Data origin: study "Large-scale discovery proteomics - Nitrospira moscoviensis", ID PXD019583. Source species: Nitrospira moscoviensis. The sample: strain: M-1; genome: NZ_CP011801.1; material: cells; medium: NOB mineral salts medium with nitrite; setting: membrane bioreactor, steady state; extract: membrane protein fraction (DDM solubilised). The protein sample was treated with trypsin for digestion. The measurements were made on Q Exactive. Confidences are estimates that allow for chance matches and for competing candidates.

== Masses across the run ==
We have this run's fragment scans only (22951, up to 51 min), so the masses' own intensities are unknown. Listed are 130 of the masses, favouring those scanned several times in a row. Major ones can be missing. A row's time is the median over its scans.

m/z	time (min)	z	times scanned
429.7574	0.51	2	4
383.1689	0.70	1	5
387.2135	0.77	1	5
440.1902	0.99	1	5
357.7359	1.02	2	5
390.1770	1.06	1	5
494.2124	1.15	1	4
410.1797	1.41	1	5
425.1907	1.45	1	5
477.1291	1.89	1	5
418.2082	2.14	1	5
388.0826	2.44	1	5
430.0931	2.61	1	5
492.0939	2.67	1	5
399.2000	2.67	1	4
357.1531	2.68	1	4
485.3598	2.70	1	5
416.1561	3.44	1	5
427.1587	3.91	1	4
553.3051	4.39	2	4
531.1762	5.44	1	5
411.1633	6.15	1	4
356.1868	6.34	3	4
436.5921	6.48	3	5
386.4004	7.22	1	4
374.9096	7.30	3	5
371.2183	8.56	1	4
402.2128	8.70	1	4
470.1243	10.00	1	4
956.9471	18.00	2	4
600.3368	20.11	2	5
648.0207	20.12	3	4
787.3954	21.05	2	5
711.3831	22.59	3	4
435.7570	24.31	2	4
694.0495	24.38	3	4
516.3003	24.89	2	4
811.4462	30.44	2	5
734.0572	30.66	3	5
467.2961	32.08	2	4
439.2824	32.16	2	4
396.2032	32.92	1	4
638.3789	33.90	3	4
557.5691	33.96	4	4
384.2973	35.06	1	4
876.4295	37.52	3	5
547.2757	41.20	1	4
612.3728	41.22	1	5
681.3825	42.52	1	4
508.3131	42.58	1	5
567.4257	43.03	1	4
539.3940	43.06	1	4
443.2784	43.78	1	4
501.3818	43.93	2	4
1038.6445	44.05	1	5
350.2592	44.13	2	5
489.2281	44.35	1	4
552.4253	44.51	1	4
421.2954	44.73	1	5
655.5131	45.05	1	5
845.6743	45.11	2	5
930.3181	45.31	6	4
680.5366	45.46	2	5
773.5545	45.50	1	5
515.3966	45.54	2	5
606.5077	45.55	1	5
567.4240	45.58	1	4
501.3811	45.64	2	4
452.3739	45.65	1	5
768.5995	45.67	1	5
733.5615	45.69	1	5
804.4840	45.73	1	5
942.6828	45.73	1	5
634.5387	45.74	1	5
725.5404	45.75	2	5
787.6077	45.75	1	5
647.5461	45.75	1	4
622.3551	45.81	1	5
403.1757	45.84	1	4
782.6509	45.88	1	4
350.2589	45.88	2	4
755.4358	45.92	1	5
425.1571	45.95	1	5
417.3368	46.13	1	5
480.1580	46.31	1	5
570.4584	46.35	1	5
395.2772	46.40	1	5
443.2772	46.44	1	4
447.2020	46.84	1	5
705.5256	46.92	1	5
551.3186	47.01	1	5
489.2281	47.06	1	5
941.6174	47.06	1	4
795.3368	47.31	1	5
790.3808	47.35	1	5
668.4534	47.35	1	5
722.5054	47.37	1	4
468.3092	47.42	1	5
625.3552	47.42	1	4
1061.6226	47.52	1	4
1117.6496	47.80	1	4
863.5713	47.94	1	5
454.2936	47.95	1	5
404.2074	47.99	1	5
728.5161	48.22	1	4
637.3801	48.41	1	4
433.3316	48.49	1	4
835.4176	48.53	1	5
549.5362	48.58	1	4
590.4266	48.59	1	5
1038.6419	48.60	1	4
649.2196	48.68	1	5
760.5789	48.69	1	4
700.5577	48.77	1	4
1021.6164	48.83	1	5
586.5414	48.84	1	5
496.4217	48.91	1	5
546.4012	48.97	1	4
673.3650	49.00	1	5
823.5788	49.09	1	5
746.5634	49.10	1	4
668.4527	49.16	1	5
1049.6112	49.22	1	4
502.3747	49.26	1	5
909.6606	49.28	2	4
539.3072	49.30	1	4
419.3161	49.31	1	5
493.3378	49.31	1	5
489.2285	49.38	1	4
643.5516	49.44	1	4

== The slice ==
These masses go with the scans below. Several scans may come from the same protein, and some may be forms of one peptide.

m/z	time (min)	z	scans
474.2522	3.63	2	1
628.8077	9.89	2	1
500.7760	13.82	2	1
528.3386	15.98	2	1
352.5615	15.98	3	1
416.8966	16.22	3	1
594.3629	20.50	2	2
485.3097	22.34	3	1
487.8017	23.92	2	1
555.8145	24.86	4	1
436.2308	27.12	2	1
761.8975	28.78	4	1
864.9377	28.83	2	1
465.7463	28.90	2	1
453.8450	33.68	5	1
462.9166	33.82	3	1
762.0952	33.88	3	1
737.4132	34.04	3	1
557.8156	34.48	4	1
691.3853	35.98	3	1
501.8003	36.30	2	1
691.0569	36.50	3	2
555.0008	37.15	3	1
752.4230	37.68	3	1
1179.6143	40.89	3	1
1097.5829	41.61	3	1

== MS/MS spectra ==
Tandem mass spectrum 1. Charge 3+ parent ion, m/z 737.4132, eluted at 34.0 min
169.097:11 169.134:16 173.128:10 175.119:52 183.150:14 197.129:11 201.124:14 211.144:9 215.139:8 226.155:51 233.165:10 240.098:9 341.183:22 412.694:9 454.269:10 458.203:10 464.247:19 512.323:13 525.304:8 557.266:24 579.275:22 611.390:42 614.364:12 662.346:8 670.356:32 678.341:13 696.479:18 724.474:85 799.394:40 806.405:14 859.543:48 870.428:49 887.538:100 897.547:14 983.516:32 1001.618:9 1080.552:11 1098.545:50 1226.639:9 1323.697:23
Fragment ions: 175.119: y1 +R | 458.203: y4 +N(-nh3)AD | 557.266: y5 +V | 670.356: y6 +I | 799.394: y7 +E | 870.428: y8 +A | 983.516: y9 +L | 1098.545: y10 +D | 1226.639: y11 +K | 1323.697: y12 +P | 662.346: y12(2+) | 512.323: b4 | 611.390: b5 +V | 724.474: b6 +L | 887.538: b7 +Y | 614.364: b10(2+) +PKD | 1080.552: y10-H2O | 696.479: a6 | 859.543: a7 | 226.155: internal PK | 341.183: internal PKD | 454.269: internal PKDL | 525.304: internal PKDLA
Suggested sequence: RIEIVLYPKDLAEIVN(-nh3)ADR
Confidence: moderate, 70%
From: OmpA-like domain-containing protein (NITMOv2_2507, A0A0K2GD97), if the peptide is right

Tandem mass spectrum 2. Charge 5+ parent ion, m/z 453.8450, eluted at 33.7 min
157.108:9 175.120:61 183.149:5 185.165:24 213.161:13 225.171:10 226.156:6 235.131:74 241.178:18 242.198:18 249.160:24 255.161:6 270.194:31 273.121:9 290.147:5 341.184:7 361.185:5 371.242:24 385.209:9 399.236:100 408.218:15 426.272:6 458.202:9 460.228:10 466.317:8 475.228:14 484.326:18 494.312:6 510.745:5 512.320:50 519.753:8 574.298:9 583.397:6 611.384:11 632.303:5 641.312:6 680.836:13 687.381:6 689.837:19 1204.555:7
Fragment ions: 175.120: y1 +R | 290.147: y2 +D | 361.185: y3 +A | 475.228: y4 +N | 574.298: y5 +V | 687.381: y6 +I | 519.753: y9(2+) +LAE(ca) | 641.312: y11(2+) +KD | 689.837: y12(2+) +P | 460.228: y12(3+) | 270.194: b2 +RI | 399.236: b3 +E | 512.320: b4 +I | 611.384: b5 +V | 157.108: y1-H2O | 273.121: y2-NH3 | 458.202: y4-NH3 | 510.745: y9-H2O(2+) | 632.303: y11-H2O(2+) | 680.836: y12-H2O(2+) | 494.312: b4-H2O | 242.198: a2 | 371.242: a3 | 484.326: a4 | 583.397: a5 | 185.165: internal IV-CO | 213.161: internal IV | 226.156: internal PK | 341.184: internal PKD
Suggested sequence: RIEIVLYPKDLAEIVNADR with a calcium ion in place of two protons (+37.947 Da) (unlocalised)
Confidence: high, 90%
From: OmpA-like domain-containing protein (NITMOv2_2507, A0A0K2GD97)

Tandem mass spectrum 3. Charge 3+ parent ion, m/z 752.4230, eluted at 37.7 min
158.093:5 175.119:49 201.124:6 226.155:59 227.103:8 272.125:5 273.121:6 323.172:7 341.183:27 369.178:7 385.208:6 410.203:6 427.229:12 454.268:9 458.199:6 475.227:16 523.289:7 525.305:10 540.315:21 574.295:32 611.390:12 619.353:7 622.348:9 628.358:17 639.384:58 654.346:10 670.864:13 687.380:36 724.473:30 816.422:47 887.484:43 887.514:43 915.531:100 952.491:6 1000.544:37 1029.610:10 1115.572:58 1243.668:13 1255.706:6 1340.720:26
Relative to scan 2, the neutral mass is about 9.94 Da lighter. Shared peaks include scan 2's y1, y4, y5 and y6.
Fragment ions: 175.119: y1 +R | 475.227: y4 +NAD | 574.295: y5 +V | 687.380: y6 +I | 816.422: y7 +E | 1000.544: y9 +LA | 1115.572: y10 +D | 1243.668: y11 +K | 1340.720: y12 +P | 670.864: y12(2+) | 427.229: b3 +(fo)-RIE | 540.315: b4 +I | 639.384: b5 +V | 915.531: b7 +LY | 1255.706: b10 +PKD | 628.358: b10(2+) | 158.093: y1-NH3 | 273.121: y2-NH3 | 458.199: y4-NH3 | 410.203: b3-NH3 | 523.289: b4-NH3 | 619.353: b10-H2O(2+) | 611.390: a5 | 226.155: internal PK | 341.183: internal PKD | 454.268: internal PKDL | 525.305: internal PKDLA | 654.346: internal PKDLAE
Suggested sequence: (fo)-RIEIVLYPKDLAEIVNADR
Confidence: high, 90%
From: OmpA-like domain-containing protein (NITMOv2_2507, A0A0K2GD97)

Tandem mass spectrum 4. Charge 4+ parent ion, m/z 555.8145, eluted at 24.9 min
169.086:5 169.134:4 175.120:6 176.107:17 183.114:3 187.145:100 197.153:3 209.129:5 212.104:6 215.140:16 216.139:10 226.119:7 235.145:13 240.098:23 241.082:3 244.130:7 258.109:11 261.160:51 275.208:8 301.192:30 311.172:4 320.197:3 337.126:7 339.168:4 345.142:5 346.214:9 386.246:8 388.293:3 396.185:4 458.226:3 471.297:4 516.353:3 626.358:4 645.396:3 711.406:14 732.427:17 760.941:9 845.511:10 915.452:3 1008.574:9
Fragment ions: no ion series assigned
Suggested sequence: no reliable match

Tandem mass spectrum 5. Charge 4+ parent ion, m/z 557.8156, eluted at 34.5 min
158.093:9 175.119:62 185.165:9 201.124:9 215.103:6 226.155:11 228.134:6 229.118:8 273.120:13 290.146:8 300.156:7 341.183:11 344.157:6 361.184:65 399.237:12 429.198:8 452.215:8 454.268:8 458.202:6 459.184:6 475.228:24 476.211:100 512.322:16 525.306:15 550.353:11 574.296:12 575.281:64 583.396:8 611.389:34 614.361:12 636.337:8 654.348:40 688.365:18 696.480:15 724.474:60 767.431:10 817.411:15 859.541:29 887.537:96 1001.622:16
Compared with scan 2, the neutral mass is about 36.96 Da lighter. The peaks in common include that scan's b3, b4, b5, y1, y2 and y3.
Fragment ions: 175.119: y1 +R | 290.146: y2 +D | 361.184: y3 +A | 476.211: y4 +N(deam) | 575.281: y5 +V | 688.365: y6 +I | 817.411: y7 +E | 399.237: b3 +RIE | 512.322: b4 +I | 611.389: b5 +V | 724.474: b6 +L | 887.537: b7 +Y | 614.361: b10(2+) +PKD | 158.093: y1-NH3 | 273.120: y2-NH3 | 344.157: y3-NH3 | 458.202: y4-H2O | 459.184: y4-NH3 | 583.396: a5 | 696.480: a6 | 859.541: a7 | 201.124: internal DL-CO | 215.103: internal VN(deam) | 226.155: internal PK | 229.118: internal DL | 300.156: internal DLA | 341.183: internal PKD | 429.198: internal DLAE | 454.268: internal PKDL | 525.306: internal PKDLA | 654.348: internal PKDLAE
Suggested sequence: RIEIVLYPKDLAEIVN(deam)ADR
Confidence: very high, 99%
From: OmpA-like domain-containing protein (NITMOv2_2507, A0A0K2GD97)

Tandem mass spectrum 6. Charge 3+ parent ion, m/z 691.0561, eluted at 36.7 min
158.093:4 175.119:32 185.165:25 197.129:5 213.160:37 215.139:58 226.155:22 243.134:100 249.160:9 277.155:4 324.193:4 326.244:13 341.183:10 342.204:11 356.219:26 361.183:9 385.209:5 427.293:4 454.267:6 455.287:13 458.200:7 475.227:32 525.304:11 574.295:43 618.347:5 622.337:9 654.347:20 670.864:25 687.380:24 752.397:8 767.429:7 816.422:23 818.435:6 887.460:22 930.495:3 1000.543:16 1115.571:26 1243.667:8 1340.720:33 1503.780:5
Compared with scan 3, the neutral mass is about 184.10 Da lighter. Shared peaks include that scan's y5, y6, y7, y9, y10, y11, y12 and y12(2+). Shifted by that mass: that scan's b3 to 243.134 (b2 here), b4 to 356.219 (b3 here), b5 to 455.287 (b4 here).
Fragment ions: 175.119: y1 +R | 361.183: y3 +AD | 475.227: y4 +N | 574.295: y5 +V | 687.380: y6 +I | 816.422: y7 +E | 887.460: y8 +A | 1000.543: y9 +L | 1115.571: y10 +D | 1243.667: y11 +K | 622.337: y11(2+) | 1340.720: y12 +P | 670.864: y12(2+) | 1503.780: y13 +Y | 752.397: y13(2+) | 243.134: b2 +IE | 356.219: b3 +I | 455.287: b4 +V | 158.093: y1-NH3 | 458.200: y4-NH3 | 215.139: a2 | 427.293: a4 | 185.165: internal IV-CO | 213.160: internal IV | 226.155: internal PK | 249.160: internal LY-CO | 277.155: internal LY | 324.193: internal EIV-H2O | 326.244: internal IVL | 341.183: internal PKD | 342.204: internal EIV | 454.267: internal PKDL | 525.304: internal PKDLA | 654.347: internal PKDLAE
Suggested sequence: IEIVLYPKDLAEIVNADR
Confidence: very high, 99%
From: OmpA-like domain-containing protein (NITMOv2_2507, A0A0K2GD97)

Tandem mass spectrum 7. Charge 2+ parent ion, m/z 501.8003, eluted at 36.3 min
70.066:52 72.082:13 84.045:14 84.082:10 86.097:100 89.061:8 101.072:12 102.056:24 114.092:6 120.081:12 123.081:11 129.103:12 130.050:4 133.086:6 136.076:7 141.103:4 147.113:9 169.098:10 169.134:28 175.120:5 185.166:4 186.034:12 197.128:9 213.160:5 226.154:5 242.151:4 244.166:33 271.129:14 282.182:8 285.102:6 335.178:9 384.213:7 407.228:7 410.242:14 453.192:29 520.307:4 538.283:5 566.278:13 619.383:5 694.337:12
Fragment ions: 147.113: y1 +K | 244.166: y2 +P | 407.228: y3 +Y | 619.383: y5 +VL | 271.129: b2 +(fo)-IE | 384.213: b3 +I | 129.103: y1-H2O | 226.154: y2-H2O | 114.092: a1 | 185.166: internal IV-CO | 213.160: internal IV | 70.066: imm(P) | 72.082: imm(V) | 84.045: imm(E-H2O) | 84.082: imm(K-NH3) | 86.097: imm(L/I) | 102.056: imm(E) | 136.076: imm(Y)
Suggested sequence: (fo)-IEIVLYPK
Confidence: high, 85%
From: OmpA-like domain-containing protein (NITMOv2_2507, A0A0K2GD97)

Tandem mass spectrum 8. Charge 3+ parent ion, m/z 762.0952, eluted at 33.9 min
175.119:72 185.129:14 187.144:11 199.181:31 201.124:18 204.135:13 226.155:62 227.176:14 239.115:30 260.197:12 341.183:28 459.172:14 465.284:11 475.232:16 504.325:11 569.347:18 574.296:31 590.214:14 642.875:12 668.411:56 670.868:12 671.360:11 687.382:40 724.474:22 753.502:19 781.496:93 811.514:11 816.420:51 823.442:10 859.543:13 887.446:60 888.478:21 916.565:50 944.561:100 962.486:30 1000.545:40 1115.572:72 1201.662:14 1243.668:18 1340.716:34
Fragment ions: 175.119: y1 +R | 475.232: y4 +NAD | 574.296: y5 +V | 687.382: y6 +I | 816.420: y7 +E | 1000.545: y9 +LA | 1115.572: y10 +D | 1243.668: y11 +K | 1340.716: y12 +P | 670.868: y12(2+) | 569.347: b4 | 668.411: b5 +V | 781.496: b6 +L | 944.561: b7 +Y | 642.875: b10(2+) +PKD | 753.502: a6 | 916.565: a7 | 185.129: internal LA | 226.155: internal PK | 341.183: internal PKD
Suggested sequence: (cam)-RIEIVLYPKDLAEIVNADR
Confidence: low, 45%
Alternatives: RIE(cam)IVLYPKDLAEIVNADR - very low, 20%
From: OmpA-like domain-containing protein (NITMOv2_2507, A0A0K2GD97), if the peptide is right

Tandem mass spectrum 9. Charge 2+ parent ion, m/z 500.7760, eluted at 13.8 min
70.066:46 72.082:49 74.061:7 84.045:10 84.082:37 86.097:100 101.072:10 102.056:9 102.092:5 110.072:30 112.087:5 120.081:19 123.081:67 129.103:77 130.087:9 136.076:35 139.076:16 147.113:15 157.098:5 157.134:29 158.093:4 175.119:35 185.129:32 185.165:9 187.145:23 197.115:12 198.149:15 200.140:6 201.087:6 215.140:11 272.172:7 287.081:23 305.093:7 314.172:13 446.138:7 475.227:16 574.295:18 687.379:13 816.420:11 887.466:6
Compared with scan 6, this peptide measures about 1070.61 Da lighter. The peaks in common include scan 6's y1, y4, y5, y6, y7 and y8.
Fragment ions: 175.119: y1 +R | 475.227: y4 +NAD | 574.295: y5 +V | 687.379: y6 +I | 816.420: y7 +E | 887.466: y8 +A | 185.129: b2 +LA | 314.172: b3 +E | 158.093: y1-NH3 | 157.134: a2 | 72.082: imm(V) | 84.045: imm(E-H2O) | 86.097: imm(L/I) | 102.056: imm(E) | 112.087: imm(R-NH3)
Suggested sequence: LAEIVNADR
Confidence: very high, 99%
From: OmpA-like domain-containing protein (NITMOv2_2507, A0A0K2GD97)

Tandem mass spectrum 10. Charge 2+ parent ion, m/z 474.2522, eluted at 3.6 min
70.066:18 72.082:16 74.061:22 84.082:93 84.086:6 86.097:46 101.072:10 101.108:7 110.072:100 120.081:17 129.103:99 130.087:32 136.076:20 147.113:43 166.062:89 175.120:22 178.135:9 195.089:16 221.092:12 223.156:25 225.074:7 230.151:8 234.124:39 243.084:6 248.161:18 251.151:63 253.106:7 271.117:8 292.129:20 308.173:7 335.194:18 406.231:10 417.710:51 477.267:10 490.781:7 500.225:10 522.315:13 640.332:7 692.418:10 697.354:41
Fragment ions: 147.113: y1 +K | 248.161: y2 +T | 335.194: y3 +S | 406.231: y4 +A | 477.267: y5 +A | 640.332: y6 +Y | 697.354: y7 +G | 417.710: y8(2+) +H | 251.151: b2 +IH | 308.173: b3 +G | 129.103: y1-H2O | 130.087: y1-NH3 | 230.151: y2-H2O | 223.156: a2 | 195.089: internal HG | 221.092: internal GY | 292.129: internal GYA | 74.061: imm(T) | 84.082: imm(K-NH3) | 86.097: imm(L/I) | 101.108: imm(K) | 110.072: imm(H) | 136.076: imm(Y)
Suggested sequence: IHGYAASTK
Confidence: very high, 99%
From: C-methyltransferase (NITMOv2_3502, A0A0K2GGB2)

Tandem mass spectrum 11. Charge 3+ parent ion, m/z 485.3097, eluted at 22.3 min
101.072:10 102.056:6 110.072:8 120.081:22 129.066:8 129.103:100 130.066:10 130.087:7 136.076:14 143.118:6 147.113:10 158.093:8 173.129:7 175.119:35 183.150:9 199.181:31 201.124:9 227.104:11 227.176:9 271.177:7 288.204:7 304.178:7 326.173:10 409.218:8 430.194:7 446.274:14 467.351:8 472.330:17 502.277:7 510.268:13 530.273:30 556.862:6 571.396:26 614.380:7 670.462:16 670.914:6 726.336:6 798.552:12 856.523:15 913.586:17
Fragment ions: 175.119: y1 +R | 288.204: y2 +I | 472.330: y4 +AL | 571.396: y5 +V | 670.462: y6 +V | 798.552: y7 +K | 913.586: y8 +D | 556.862: y10(2+) +AK | 614.380: y11(2+) +D | 670.914: y12(2+) +L | 227.176: b2 +IL | 158.093: y1-NH3 | 271.177: y2-NH3 | 199.181: a2 | 430.194: internal DAKD
Suggested sequence: ILDAKDKVVALIR
Confidence: very high, 99%
From: C-methyltransferase (NITMOv2_3502, A0A0K2GGB2)

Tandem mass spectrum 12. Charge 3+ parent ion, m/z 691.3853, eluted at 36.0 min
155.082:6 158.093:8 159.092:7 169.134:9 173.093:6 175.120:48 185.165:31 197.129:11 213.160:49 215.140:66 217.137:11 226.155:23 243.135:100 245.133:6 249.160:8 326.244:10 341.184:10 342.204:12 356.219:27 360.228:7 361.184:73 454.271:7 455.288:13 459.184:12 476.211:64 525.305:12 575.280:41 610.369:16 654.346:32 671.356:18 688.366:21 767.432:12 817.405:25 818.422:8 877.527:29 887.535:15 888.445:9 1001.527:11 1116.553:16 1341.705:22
Relative to scan 6, this peptide measures about 0.99 Da heavier. Shared peaks include that scan's b2, b3, b4, y1 and y3. Moved by the same mass: scan 6's y4 to 476.211, y5 to 575.280, y6 to 688.366, y7 to 817.405, y8 to 888.445.
Fragment ions: 175.120: y1 +R | 361.184: y3 +AD | 476.211: y4 +N(deam) | 575.280: y5 +V | 688.366: y6 +I | 817.405: y7 +E | 888.445: y8 +A | 1001.527: y9 +L | 1116.553: y10 +D | 1341.705: y12 +PK | 671.356: y12(2+) | 243.135: b2 +IE | 356.219: b3 +I | 455.288: b4 +V | 158.093: y1-NH3 | 459.184: y4-NH3 | 215.140: a2 | 185.165: internal IV-CO | 213.160: internal IV | 226.155: internal PK | 326.244: internal IVL | 341.184: internal PKD | 342.204: internal EIV | 454.271: internal PKDL | 525.305: internal PKDLA | 654.346: internal PKDLAE
Suggested sequence: IEIVLYPKDLAEIVN(deam)ADR
Confidence: very high, 99%
From: OmpA-like domain-containing protein (NITMOv2_2507, A0A0K2GD97)

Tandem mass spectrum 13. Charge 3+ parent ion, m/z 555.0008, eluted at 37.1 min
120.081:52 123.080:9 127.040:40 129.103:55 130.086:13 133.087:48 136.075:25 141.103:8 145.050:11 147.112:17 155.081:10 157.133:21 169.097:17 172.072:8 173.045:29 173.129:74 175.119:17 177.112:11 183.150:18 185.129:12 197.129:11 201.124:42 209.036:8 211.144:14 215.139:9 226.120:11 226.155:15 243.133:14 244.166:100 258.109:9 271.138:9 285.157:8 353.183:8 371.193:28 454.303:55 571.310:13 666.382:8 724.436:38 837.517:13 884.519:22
Fragment ions: 147.112: y1 +K | 244.166: y2 +P | 454.303: y4 +PL | 724.436: y7 +GNV | 837.517: y8 +L | 201.124: b2 +TV | 571.310: b5 +IEQ | 129.103: y1-H2O | 130.086: y1-NH3 | 226.155: y2-H2O | 666.382: b6-H2O | 173.129: a2 | 157.133: internal IA-CO | 172.072: internal GN | 183.150: internal PL-CO | 185.129: internal IA | 197.129: internal VP | 211.144: internal PL | 215.139: internal IE-CO | 243.133: internal IE | 258.109: internal EQ | 271.138: internal GNV | 285.157: internal LGN | 353.183: internal IEQ-H2O | 371.193: internal IEQ
Suggested sequence: TVIEQIAALGNVPLPK
Confidence: high, 90%
From: Putative Acyltransferase (NITMOv2_0358, A0A0K2G7E9)

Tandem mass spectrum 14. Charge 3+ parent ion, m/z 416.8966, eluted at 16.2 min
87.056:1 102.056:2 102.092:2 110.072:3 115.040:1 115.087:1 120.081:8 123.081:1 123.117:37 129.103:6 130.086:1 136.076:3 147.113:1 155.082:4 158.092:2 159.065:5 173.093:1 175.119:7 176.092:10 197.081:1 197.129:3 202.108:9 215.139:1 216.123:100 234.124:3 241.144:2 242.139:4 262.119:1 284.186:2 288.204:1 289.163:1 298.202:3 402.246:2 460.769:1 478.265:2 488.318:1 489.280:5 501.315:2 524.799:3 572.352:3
Fragment ions: 175.119: y1 +R | 288.204: y2 +I | 488.318: y4 +SI | 460.769: y7(2+) +FRE | 489.280: y8(2+) +G | 524.799: y9(2+) +A | 158.092: y1-NH3 | 102.056: a1 | 173.093: a2 | 120.081: imm(F)
Suggested sequence: EAAGFRESIIR
Confidence: high, 90%
From: RDD domain-containing protein (NITMOv2_0867, A0A0K2G9M6)

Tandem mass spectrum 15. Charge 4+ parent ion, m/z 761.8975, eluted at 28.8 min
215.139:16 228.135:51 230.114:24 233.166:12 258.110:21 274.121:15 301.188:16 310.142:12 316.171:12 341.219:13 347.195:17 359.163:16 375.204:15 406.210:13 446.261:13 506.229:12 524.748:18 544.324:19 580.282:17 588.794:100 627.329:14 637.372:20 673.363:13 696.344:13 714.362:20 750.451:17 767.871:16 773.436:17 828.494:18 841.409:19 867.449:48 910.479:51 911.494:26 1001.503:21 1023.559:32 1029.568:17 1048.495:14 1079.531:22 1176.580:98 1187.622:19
Fragment ions: no ion series assigned
Suggested sequence: no confident match

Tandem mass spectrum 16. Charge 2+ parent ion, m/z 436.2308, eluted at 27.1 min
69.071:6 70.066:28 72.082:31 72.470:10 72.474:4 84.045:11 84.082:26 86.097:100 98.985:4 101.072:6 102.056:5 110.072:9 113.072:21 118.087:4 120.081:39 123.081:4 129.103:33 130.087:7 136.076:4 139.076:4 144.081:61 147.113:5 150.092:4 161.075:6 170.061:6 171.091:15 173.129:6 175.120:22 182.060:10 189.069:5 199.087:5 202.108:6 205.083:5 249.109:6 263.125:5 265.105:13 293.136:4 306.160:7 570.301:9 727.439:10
Fragment ions: 175.120: y1 +R | 570.301: y4 +TFF | 189.069: b2 +GM | 161.075: a2 | 86.097: imm(L/I) | 120.081: imm(F)
Suggested sequence: GMITFFR
Confidence: high, 90%
From: Putative Peptidase, family M48 (NITMOv2_4560, A0A0K2GJA6)

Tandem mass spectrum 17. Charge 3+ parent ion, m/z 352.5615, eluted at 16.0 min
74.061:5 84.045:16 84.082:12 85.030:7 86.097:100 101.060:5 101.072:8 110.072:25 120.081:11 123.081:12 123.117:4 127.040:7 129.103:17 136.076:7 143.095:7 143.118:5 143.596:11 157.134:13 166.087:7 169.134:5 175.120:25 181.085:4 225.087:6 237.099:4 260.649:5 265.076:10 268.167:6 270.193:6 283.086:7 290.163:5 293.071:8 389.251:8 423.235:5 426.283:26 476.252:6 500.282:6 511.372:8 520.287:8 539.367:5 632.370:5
Fragment ions: 175.120: y1 +R | 389.251: y3 +TL | 270.193: b2 +RL | 426.283: b4 +VG | 539.367: b5 +L | 500.282: y4-NH3 | 511.372: a5 | 74.061: imm(T) | 84.045: imm(Q-NH3) | 86.097: imm(L/I) | 101.072: imm(Q)
Suggested sequence: RLVGLQTLR
Confidence: very high, 99%
From: RDD domain-containing protein (NITMOv2_0867, A0A0K2G9M6)

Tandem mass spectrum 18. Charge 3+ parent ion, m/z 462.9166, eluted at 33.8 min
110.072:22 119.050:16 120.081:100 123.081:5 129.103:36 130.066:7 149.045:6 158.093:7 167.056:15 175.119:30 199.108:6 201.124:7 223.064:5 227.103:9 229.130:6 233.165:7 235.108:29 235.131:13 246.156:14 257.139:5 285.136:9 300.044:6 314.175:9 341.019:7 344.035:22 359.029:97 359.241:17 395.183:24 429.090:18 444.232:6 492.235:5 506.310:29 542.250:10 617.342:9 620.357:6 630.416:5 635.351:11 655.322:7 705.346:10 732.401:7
Fragment ions: 175.119: y1 +R | 246.156: y2 +A | 359.241: y3 +L | 506.310: y4 +F | 635.351: y5 +E | 732.401: y6 +P | 395.183: b3 +AWH | 542.250: b4 +F | 158.093: y1-NH3 | 229.130: y2-NH3 | 617.342: y5-H2O | 199.108: internal PE-CO | 227.103: internal PE | 257.139: internal HF-CO | 285.136: internal HF | 110.072: imm(H) | 120.081: imm(F)
Suggested sequence: AWHFLPEFLAR
Confidence: very high, 99%
From: C-methyltransferase (NITMOv2_3502, A0A0K2GGB2)

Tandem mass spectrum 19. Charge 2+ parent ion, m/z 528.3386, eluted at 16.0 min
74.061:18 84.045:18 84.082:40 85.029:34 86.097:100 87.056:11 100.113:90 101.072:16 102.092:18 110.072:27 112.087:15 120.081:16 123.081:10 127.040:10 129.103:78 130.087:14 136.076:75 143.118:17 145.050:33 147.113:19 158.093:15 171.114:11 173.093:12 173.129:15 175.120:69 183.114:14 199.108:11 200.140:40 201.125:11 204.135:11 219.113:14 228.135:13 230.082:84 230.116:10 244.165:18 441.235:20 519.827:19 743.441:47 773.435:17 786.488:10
Fragment ions: 175.120: y1 +R | 786.488: y7 | 158.093: y1-NH3 | 519.827: p-NH3(2+) | 74.061: imm(T) | 84.045: imm(Q-NH3) | 86.097: imm(L/I) | 101.072: imm(Q) | 112.087: imm(R-NH3)
Suggested sequence: RLVGLQTLR
Confidence: high, 90%
From: RDD domain-containing protein (NITMOv2_0867, A0A0K2G9M6)

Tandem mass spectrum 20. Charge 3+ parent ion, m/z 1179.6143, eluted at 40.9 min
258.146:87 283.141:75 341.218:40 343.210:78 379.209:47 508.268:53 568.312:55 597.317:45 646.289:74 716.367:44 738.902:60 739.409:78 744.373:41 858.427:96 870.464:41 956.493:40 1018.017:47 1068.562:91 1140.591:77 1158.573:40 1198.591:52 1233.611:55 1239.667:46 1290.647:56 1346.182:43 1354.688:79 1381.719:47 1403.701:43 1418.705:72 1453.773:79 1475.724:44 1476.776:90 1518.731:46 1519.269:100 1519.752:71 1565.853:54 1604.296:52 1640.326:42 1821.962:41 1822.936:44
Fragment ions: 343.210: y3 +APR | 1476.776: y13 | 738.902: y13(2+) | 1018.017: y19(2+) | 1198.591: y22(2+) +MQ(deam)T | 1290.647: y24(2+) +LA | 1354.688: y25(2+) +Q | 1475.724: y27(2+) +LE | 1519.269: y28(2+) +S | 1604.296: y30(2+) +GL | 258.146: b3 +SAV | 956.493: b10 | 1346.182: y25-NH3(2+) | 568.312: b7-H2O | 341.218: internal VAGL | 739.409: y13(2+) isotope
Suggested sequence: SAVAGLSLEQLAMQ(deam)TGLSADDFREIAGIFAEAPR selected as M+1
Confidence: low, 40%
Alternatives: SAVAGLSLEQLAMQTGLSADDFREIAGIFAEAPR selected as M+2 - low, 40%; SAVAGLSLEQ(deam)LAMQTGLSADDFREIAGIFAEAPR selected as M+1 - very low, 10%
From: Putative NADH-quinone oxidoreductase, subunit G (NITMOv2_0163, A0A0K2G6N0)

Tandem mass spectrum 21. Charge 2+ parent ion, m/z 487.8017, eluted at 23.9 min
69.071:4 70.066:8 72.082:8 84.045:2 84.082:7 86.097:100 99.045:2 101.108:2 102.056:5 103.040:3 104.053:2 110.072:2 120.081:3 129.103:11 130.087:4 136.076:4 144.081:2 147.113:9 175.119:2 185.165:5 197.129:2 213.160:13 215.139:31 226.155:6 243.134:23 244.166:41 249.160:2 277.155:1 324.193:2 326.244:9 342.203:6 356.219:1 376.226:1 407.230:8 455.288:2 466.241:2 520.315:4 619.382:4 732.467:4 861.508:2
Compared with scan 7, the neutral mass is about 28.00 Da lighter. Recurring here: scan 7's y1, y2, y3 and y5. Moved by the same mass: scan 7's b2 to 243.134, b3 to 356.219.
Fragment ions: 147.113: y1 +K | 244.166: y2 +P | 407.230: y3 +Y | 520.315: y4 +L | 619.382: y5 +V | 732.467: y6 +I | 861.508: y7 +E | 243.134: b2 +IE | 356.219: b3 +I | 455.288: b4 +V | 129.103: y1-H2O | 130.087: y1-NH3 | 226.155: y2-H2O | 215.139: a2 | 185.165: internal IV-CO | 213.160: internal IV | 249.160: internal LY-CO | 277.155: internal LY | 324.193: internal EIV-H2O | 326.244: internal IVL | 342.203: internal EIV | 376.226: internal VLY | 70.066: imm(P) | 72.082: imm(V) | 84.045: imm(E-H2O) | 84.082: imm(K-NH3) | 86.097: imm(L/I) | 101.108: imm(K) | 102.056: imm(E) | 136.076: imm(Y)
Suggested sequence: IEIVLYPK
Confidence: very high, 99%
From: OmpA-like domain-containing protein (NITMOv2_2507, A0A0K2GD97)

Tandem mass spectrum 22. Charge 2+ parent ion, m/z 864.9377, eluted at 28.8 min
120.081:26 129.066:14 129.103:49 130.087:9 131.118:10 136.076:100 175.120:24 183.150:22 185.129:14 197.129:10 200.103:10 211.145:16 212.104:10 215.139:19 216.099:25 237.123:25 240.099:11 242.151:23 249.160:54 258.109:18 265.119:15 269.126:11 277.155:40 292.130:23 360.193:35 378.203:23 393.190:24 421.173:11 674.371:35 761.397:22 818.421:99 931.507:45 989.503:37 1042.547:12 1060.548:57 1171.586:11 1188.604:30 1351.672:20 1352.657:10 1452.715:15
Fragment ions: 175.120: y1 +R | 393.190: y3 +MS | 674.371: y6 +PAI | 761.397: y7 +S | 818.421: y8 +G | 931.507: y9 +I | 1060.548: y10 +E | 1188.604: y11 +Q | 1351.672: y12 +Y | 1452.715: y13 +T | 277.155: b2 +YL | 378.203: b3 +T | 1042.547: y10-H2O | 1171.586: y11-NH3 | 360.193: b3-H2O | 249.160: a2 | 185.129: internal AI | 197.129: internal LT-H2O | 215.139: internal LT | 237.123: internal TY-CO | 240.099: internal QE-H2O | 258.109: internal QE | 265.119: internal TY | 292.130: internal YQ | 421.173: internal YQE | 136.076: imm(Y)
Suggested sequence: YLTYQEIGSPAIMSR
Confidence: very high, 99%
From: Molybdenum cofactor biosynthesis protein B (moaB, A0A0K2GB33)

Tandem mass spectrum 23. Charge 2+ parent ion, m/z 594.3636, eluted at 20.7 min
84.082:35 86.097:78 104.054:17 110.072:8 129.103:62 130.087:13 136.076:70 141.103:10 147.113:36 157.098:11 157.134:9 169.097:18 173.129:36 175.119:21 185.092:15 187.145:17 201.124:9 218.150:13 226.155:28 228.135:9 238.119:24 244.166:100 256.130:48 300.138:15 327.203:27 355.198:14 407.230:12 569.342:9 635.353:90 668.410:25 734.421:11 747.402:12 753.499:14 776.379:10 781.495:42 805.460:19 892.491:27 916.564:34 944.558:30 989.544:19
Fragment ions: 147.113: y1 +K | 244.166: y2 +P | 407.230: y3 +Y | 569.342: b4 | 668.410: b5 +V | 781.495: b6 +L | 944.558: b7 +Y | 129.103: y1-H2O | 130.087: y1-NH3 | 226.155: y2-H2O | 753.499: a6 | 916.564: a7 | 84.082: imm(K-NH3) | 86.097: imm(L/I) | 136.076: imm(Y)
Suggested sequence: (cam)-RIEIVLYPK
Confidence: very low, 30%
Alternatives: RIE(cam)IVLYPK - very low, 25%
From: OmpA-like domain-containing protein (NITMOv2_2507, A0A0K2GD97), if the peptide is right

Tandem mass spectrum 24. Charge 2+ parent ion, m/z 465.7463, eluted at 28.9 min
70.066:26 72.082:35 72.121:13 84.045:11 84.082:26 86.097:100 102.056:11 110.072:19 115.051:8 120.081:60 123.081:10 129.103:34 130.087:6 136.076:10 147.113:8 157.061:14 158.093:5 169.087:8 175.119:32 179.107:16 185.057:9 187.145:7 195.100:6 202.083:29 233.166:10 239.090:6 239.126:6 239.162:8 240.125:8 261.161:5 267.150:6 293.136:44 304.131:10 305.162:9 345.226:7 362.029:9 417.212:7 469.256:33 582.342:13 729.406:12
Fragment ions: 175.119: y1 +R | 469.256: y3 +FF | 582.342: y4 +I | 729.406: y5 +F | 202.083: b2 +SN | 158.093: y1-NH3 | 305.162: y2-NH3 | 185.057: b2-NH3 | 233.166: internal FI-CO | 261.161: internal FI | 86.097: imm(L/I) | 120.081: imm(F)
Suggested sequence: SNFIFFR
Confidence: very high, 98%
From: DUF5666 domain-containing protein (NITMOv2_4586, A0A0K2GJD1)

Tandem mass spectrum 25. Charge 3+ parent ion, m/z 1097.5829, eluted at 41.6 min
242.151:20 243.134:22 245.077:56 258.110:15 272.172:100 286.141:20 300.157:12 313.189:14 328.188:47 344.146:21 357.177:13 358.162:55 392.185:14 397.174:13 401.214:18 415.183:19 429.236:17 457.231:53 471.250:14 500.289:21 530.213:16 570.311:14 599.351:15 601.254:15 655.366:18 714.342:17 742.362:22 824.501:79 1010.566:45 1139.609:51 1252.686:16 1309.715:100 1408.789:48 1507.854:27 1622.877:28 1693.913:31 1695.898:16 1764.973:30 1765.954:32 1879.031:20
Fragment ions: no ion series assigned
Suggested sequence: no reliable match

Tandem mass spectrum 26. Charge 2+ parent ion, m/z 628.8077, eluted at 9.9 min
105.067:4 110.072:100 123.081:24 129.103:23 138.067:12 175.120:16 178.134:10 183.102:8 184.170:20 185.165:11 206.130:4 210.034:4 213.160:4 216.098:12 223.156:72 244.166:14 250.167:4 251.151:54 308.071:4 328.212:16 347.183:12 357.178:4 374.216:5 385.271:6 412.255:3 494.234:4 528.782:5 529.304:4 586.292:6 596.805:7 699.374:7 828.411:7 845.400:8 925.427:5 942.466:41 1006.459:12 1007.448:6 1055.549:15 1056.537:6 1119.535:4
Fragment ions: 175.120: y1 +R | 374.216: y3 +QA | 1006.459: y8 | 1119.535: y9 +L | 251.151: b2 +HL | 494.234: b4 +NE | 586.292: y5-CH4SO | 699.374: y6-CH4SO | 942.466: y8-CH4SO | 1055.549: y9-CH4SO | 347.183: b3-H2O | 223.156: a2 | 596.805: p-CH4SO(2+) | 357.178: internal LNE | 110.072: imm(H)
Suggested sequence: HLNELM(ox)EQAR
Confidence: very high, 99%
From: DUF948 domain-containing protein (NITMOv2_3431, A0A0K2GFT8)

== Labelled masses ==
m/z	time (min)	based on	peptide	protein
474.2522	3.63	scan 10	IHGYAASTK	C-methyltransferase (A0A0K2GGB2)
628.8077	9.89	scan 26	HLNELM(ox)EQAR	DUF948 domain-containing protein (A0A0K2GFT8)
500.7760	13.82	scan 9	LAEIVNADR	OmpA-like domain-containing protein (A0A0K2GD97)
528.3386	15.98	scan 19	RLVGLQTLR	RDD domain-containing protein (A0A0K2G9M6)
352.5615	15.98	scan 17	RLVGLQTLR	RDD domain-containing protein (A0A0K2G9M6)
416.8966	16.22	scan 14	EAAGFRESIIR	RDD domain-containing protein (A0A0K2G9M6)
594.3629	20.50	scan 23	(cam)-RIEIVLYPK (only a guess)	OmpA-like domain-containing protein (A0A0K2GD97), if the peptide is right
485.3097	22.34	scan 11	ILDAKDKVVALIR	C-methyltransferase (A0A0K2GGB2)
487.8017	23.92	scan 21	IEIVLYPK	OmpA-like domain-containing protein (A0A0K2GD97)
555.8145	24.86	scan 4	not assigned	-
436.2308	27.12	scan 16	GMITFFR	Putative Peptidase, family M48 (A0A0K2GJA6)
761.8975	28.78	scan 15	not assigned	-
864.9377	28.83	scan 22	YLTYQEIGSPAIMSR	moaB
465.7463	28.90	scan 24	SNFIFFR	DUF5666 domain-containing protein (A0A0K2GJD1)
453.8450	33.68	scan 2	RIEIVLYPKDLAEIVNADR plus a calcium ion in place of two protons (+37.947 Da), site not determined	OmpA-like domain-containing protein (A0A0K2GD97)
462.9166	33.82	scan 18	AWHFLPEFLAR	C-methyltransferase (A0A0K2GGB2)
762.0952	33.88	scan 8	(cam)-RIEIVLYPKDLAEIVNADR (only a guess)	OmpA-like domain-containing protein (A0A0K2GD97), if the peptide is right
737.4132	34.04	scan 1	RIEIVLYPKDLAEIVN(-nh3)ADR (uncertain)	OmpA-like domain-containing protein (A0A0K2GD97), if the peptide is right
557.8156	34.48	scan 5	RIEIVLYPKDLAEIVN(deam)ADR	OmpA-like domain-containing protein (A0A0K2GD97)
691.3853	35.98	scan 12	IEIVLYPKDLAEIVN(deam)ADR	OmpA-like domain-containing protein (A0A0K2GD97)
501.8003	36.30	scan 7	(fo)-IEIVLYPK	OmpA-like domain-containing protein (A0A0K2GD97)
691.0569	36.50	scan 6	IEIVLYPKDLAEIVNADR	OmpA-like domain-containing protein (A0A0K2GD97)
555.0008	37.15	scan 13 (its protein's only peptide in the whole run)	TVIEQIAALGNVPLPK	Putative Acyltransferase (A0A0K2G7E9) (rests on one peptide)
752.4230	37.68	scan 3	(fo)-RIEIVLYPKDLAEIVNADR	OmpA-like domain-containing protein (A0A0K2GD97)
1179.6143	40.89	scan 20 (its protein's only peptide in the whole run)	SAVAGLSLEQLAMQ(deam)TGLSADDFREIAGIFAEAPR selected as M+1 (uncertain)	Putative NADH-quinone oxidoreductase, subunit G (A0A0K2G6N0) (rests on one peptide)
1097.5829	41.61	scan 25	not assigned	-

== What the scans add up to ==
- Scans 2, 3, 5, 6, 7, 9, 12 and 21: 4 peptides of OmpA-like domain-containing protein (NITMOv2_2507, A0A0K2GD97). These scans cover residues 495-513 of its 513 residues. Scans 1, 8 and 23 may belong here too.
- Scans 10, 11 and 18: 3 peptides of C-methyltransferase (NITMOv2_3502, A0A0K2GGB2). These scans cover residues 308-320, 329-337 and 392-402 of its 425 residues.
- Scans 14, 17 and 19: 2 peptides of RDD domain-containing protein (NITMOv2_0867, A0A0K2G9M6). These scans cover residues 69-77 and 82-92 of its 152 residues.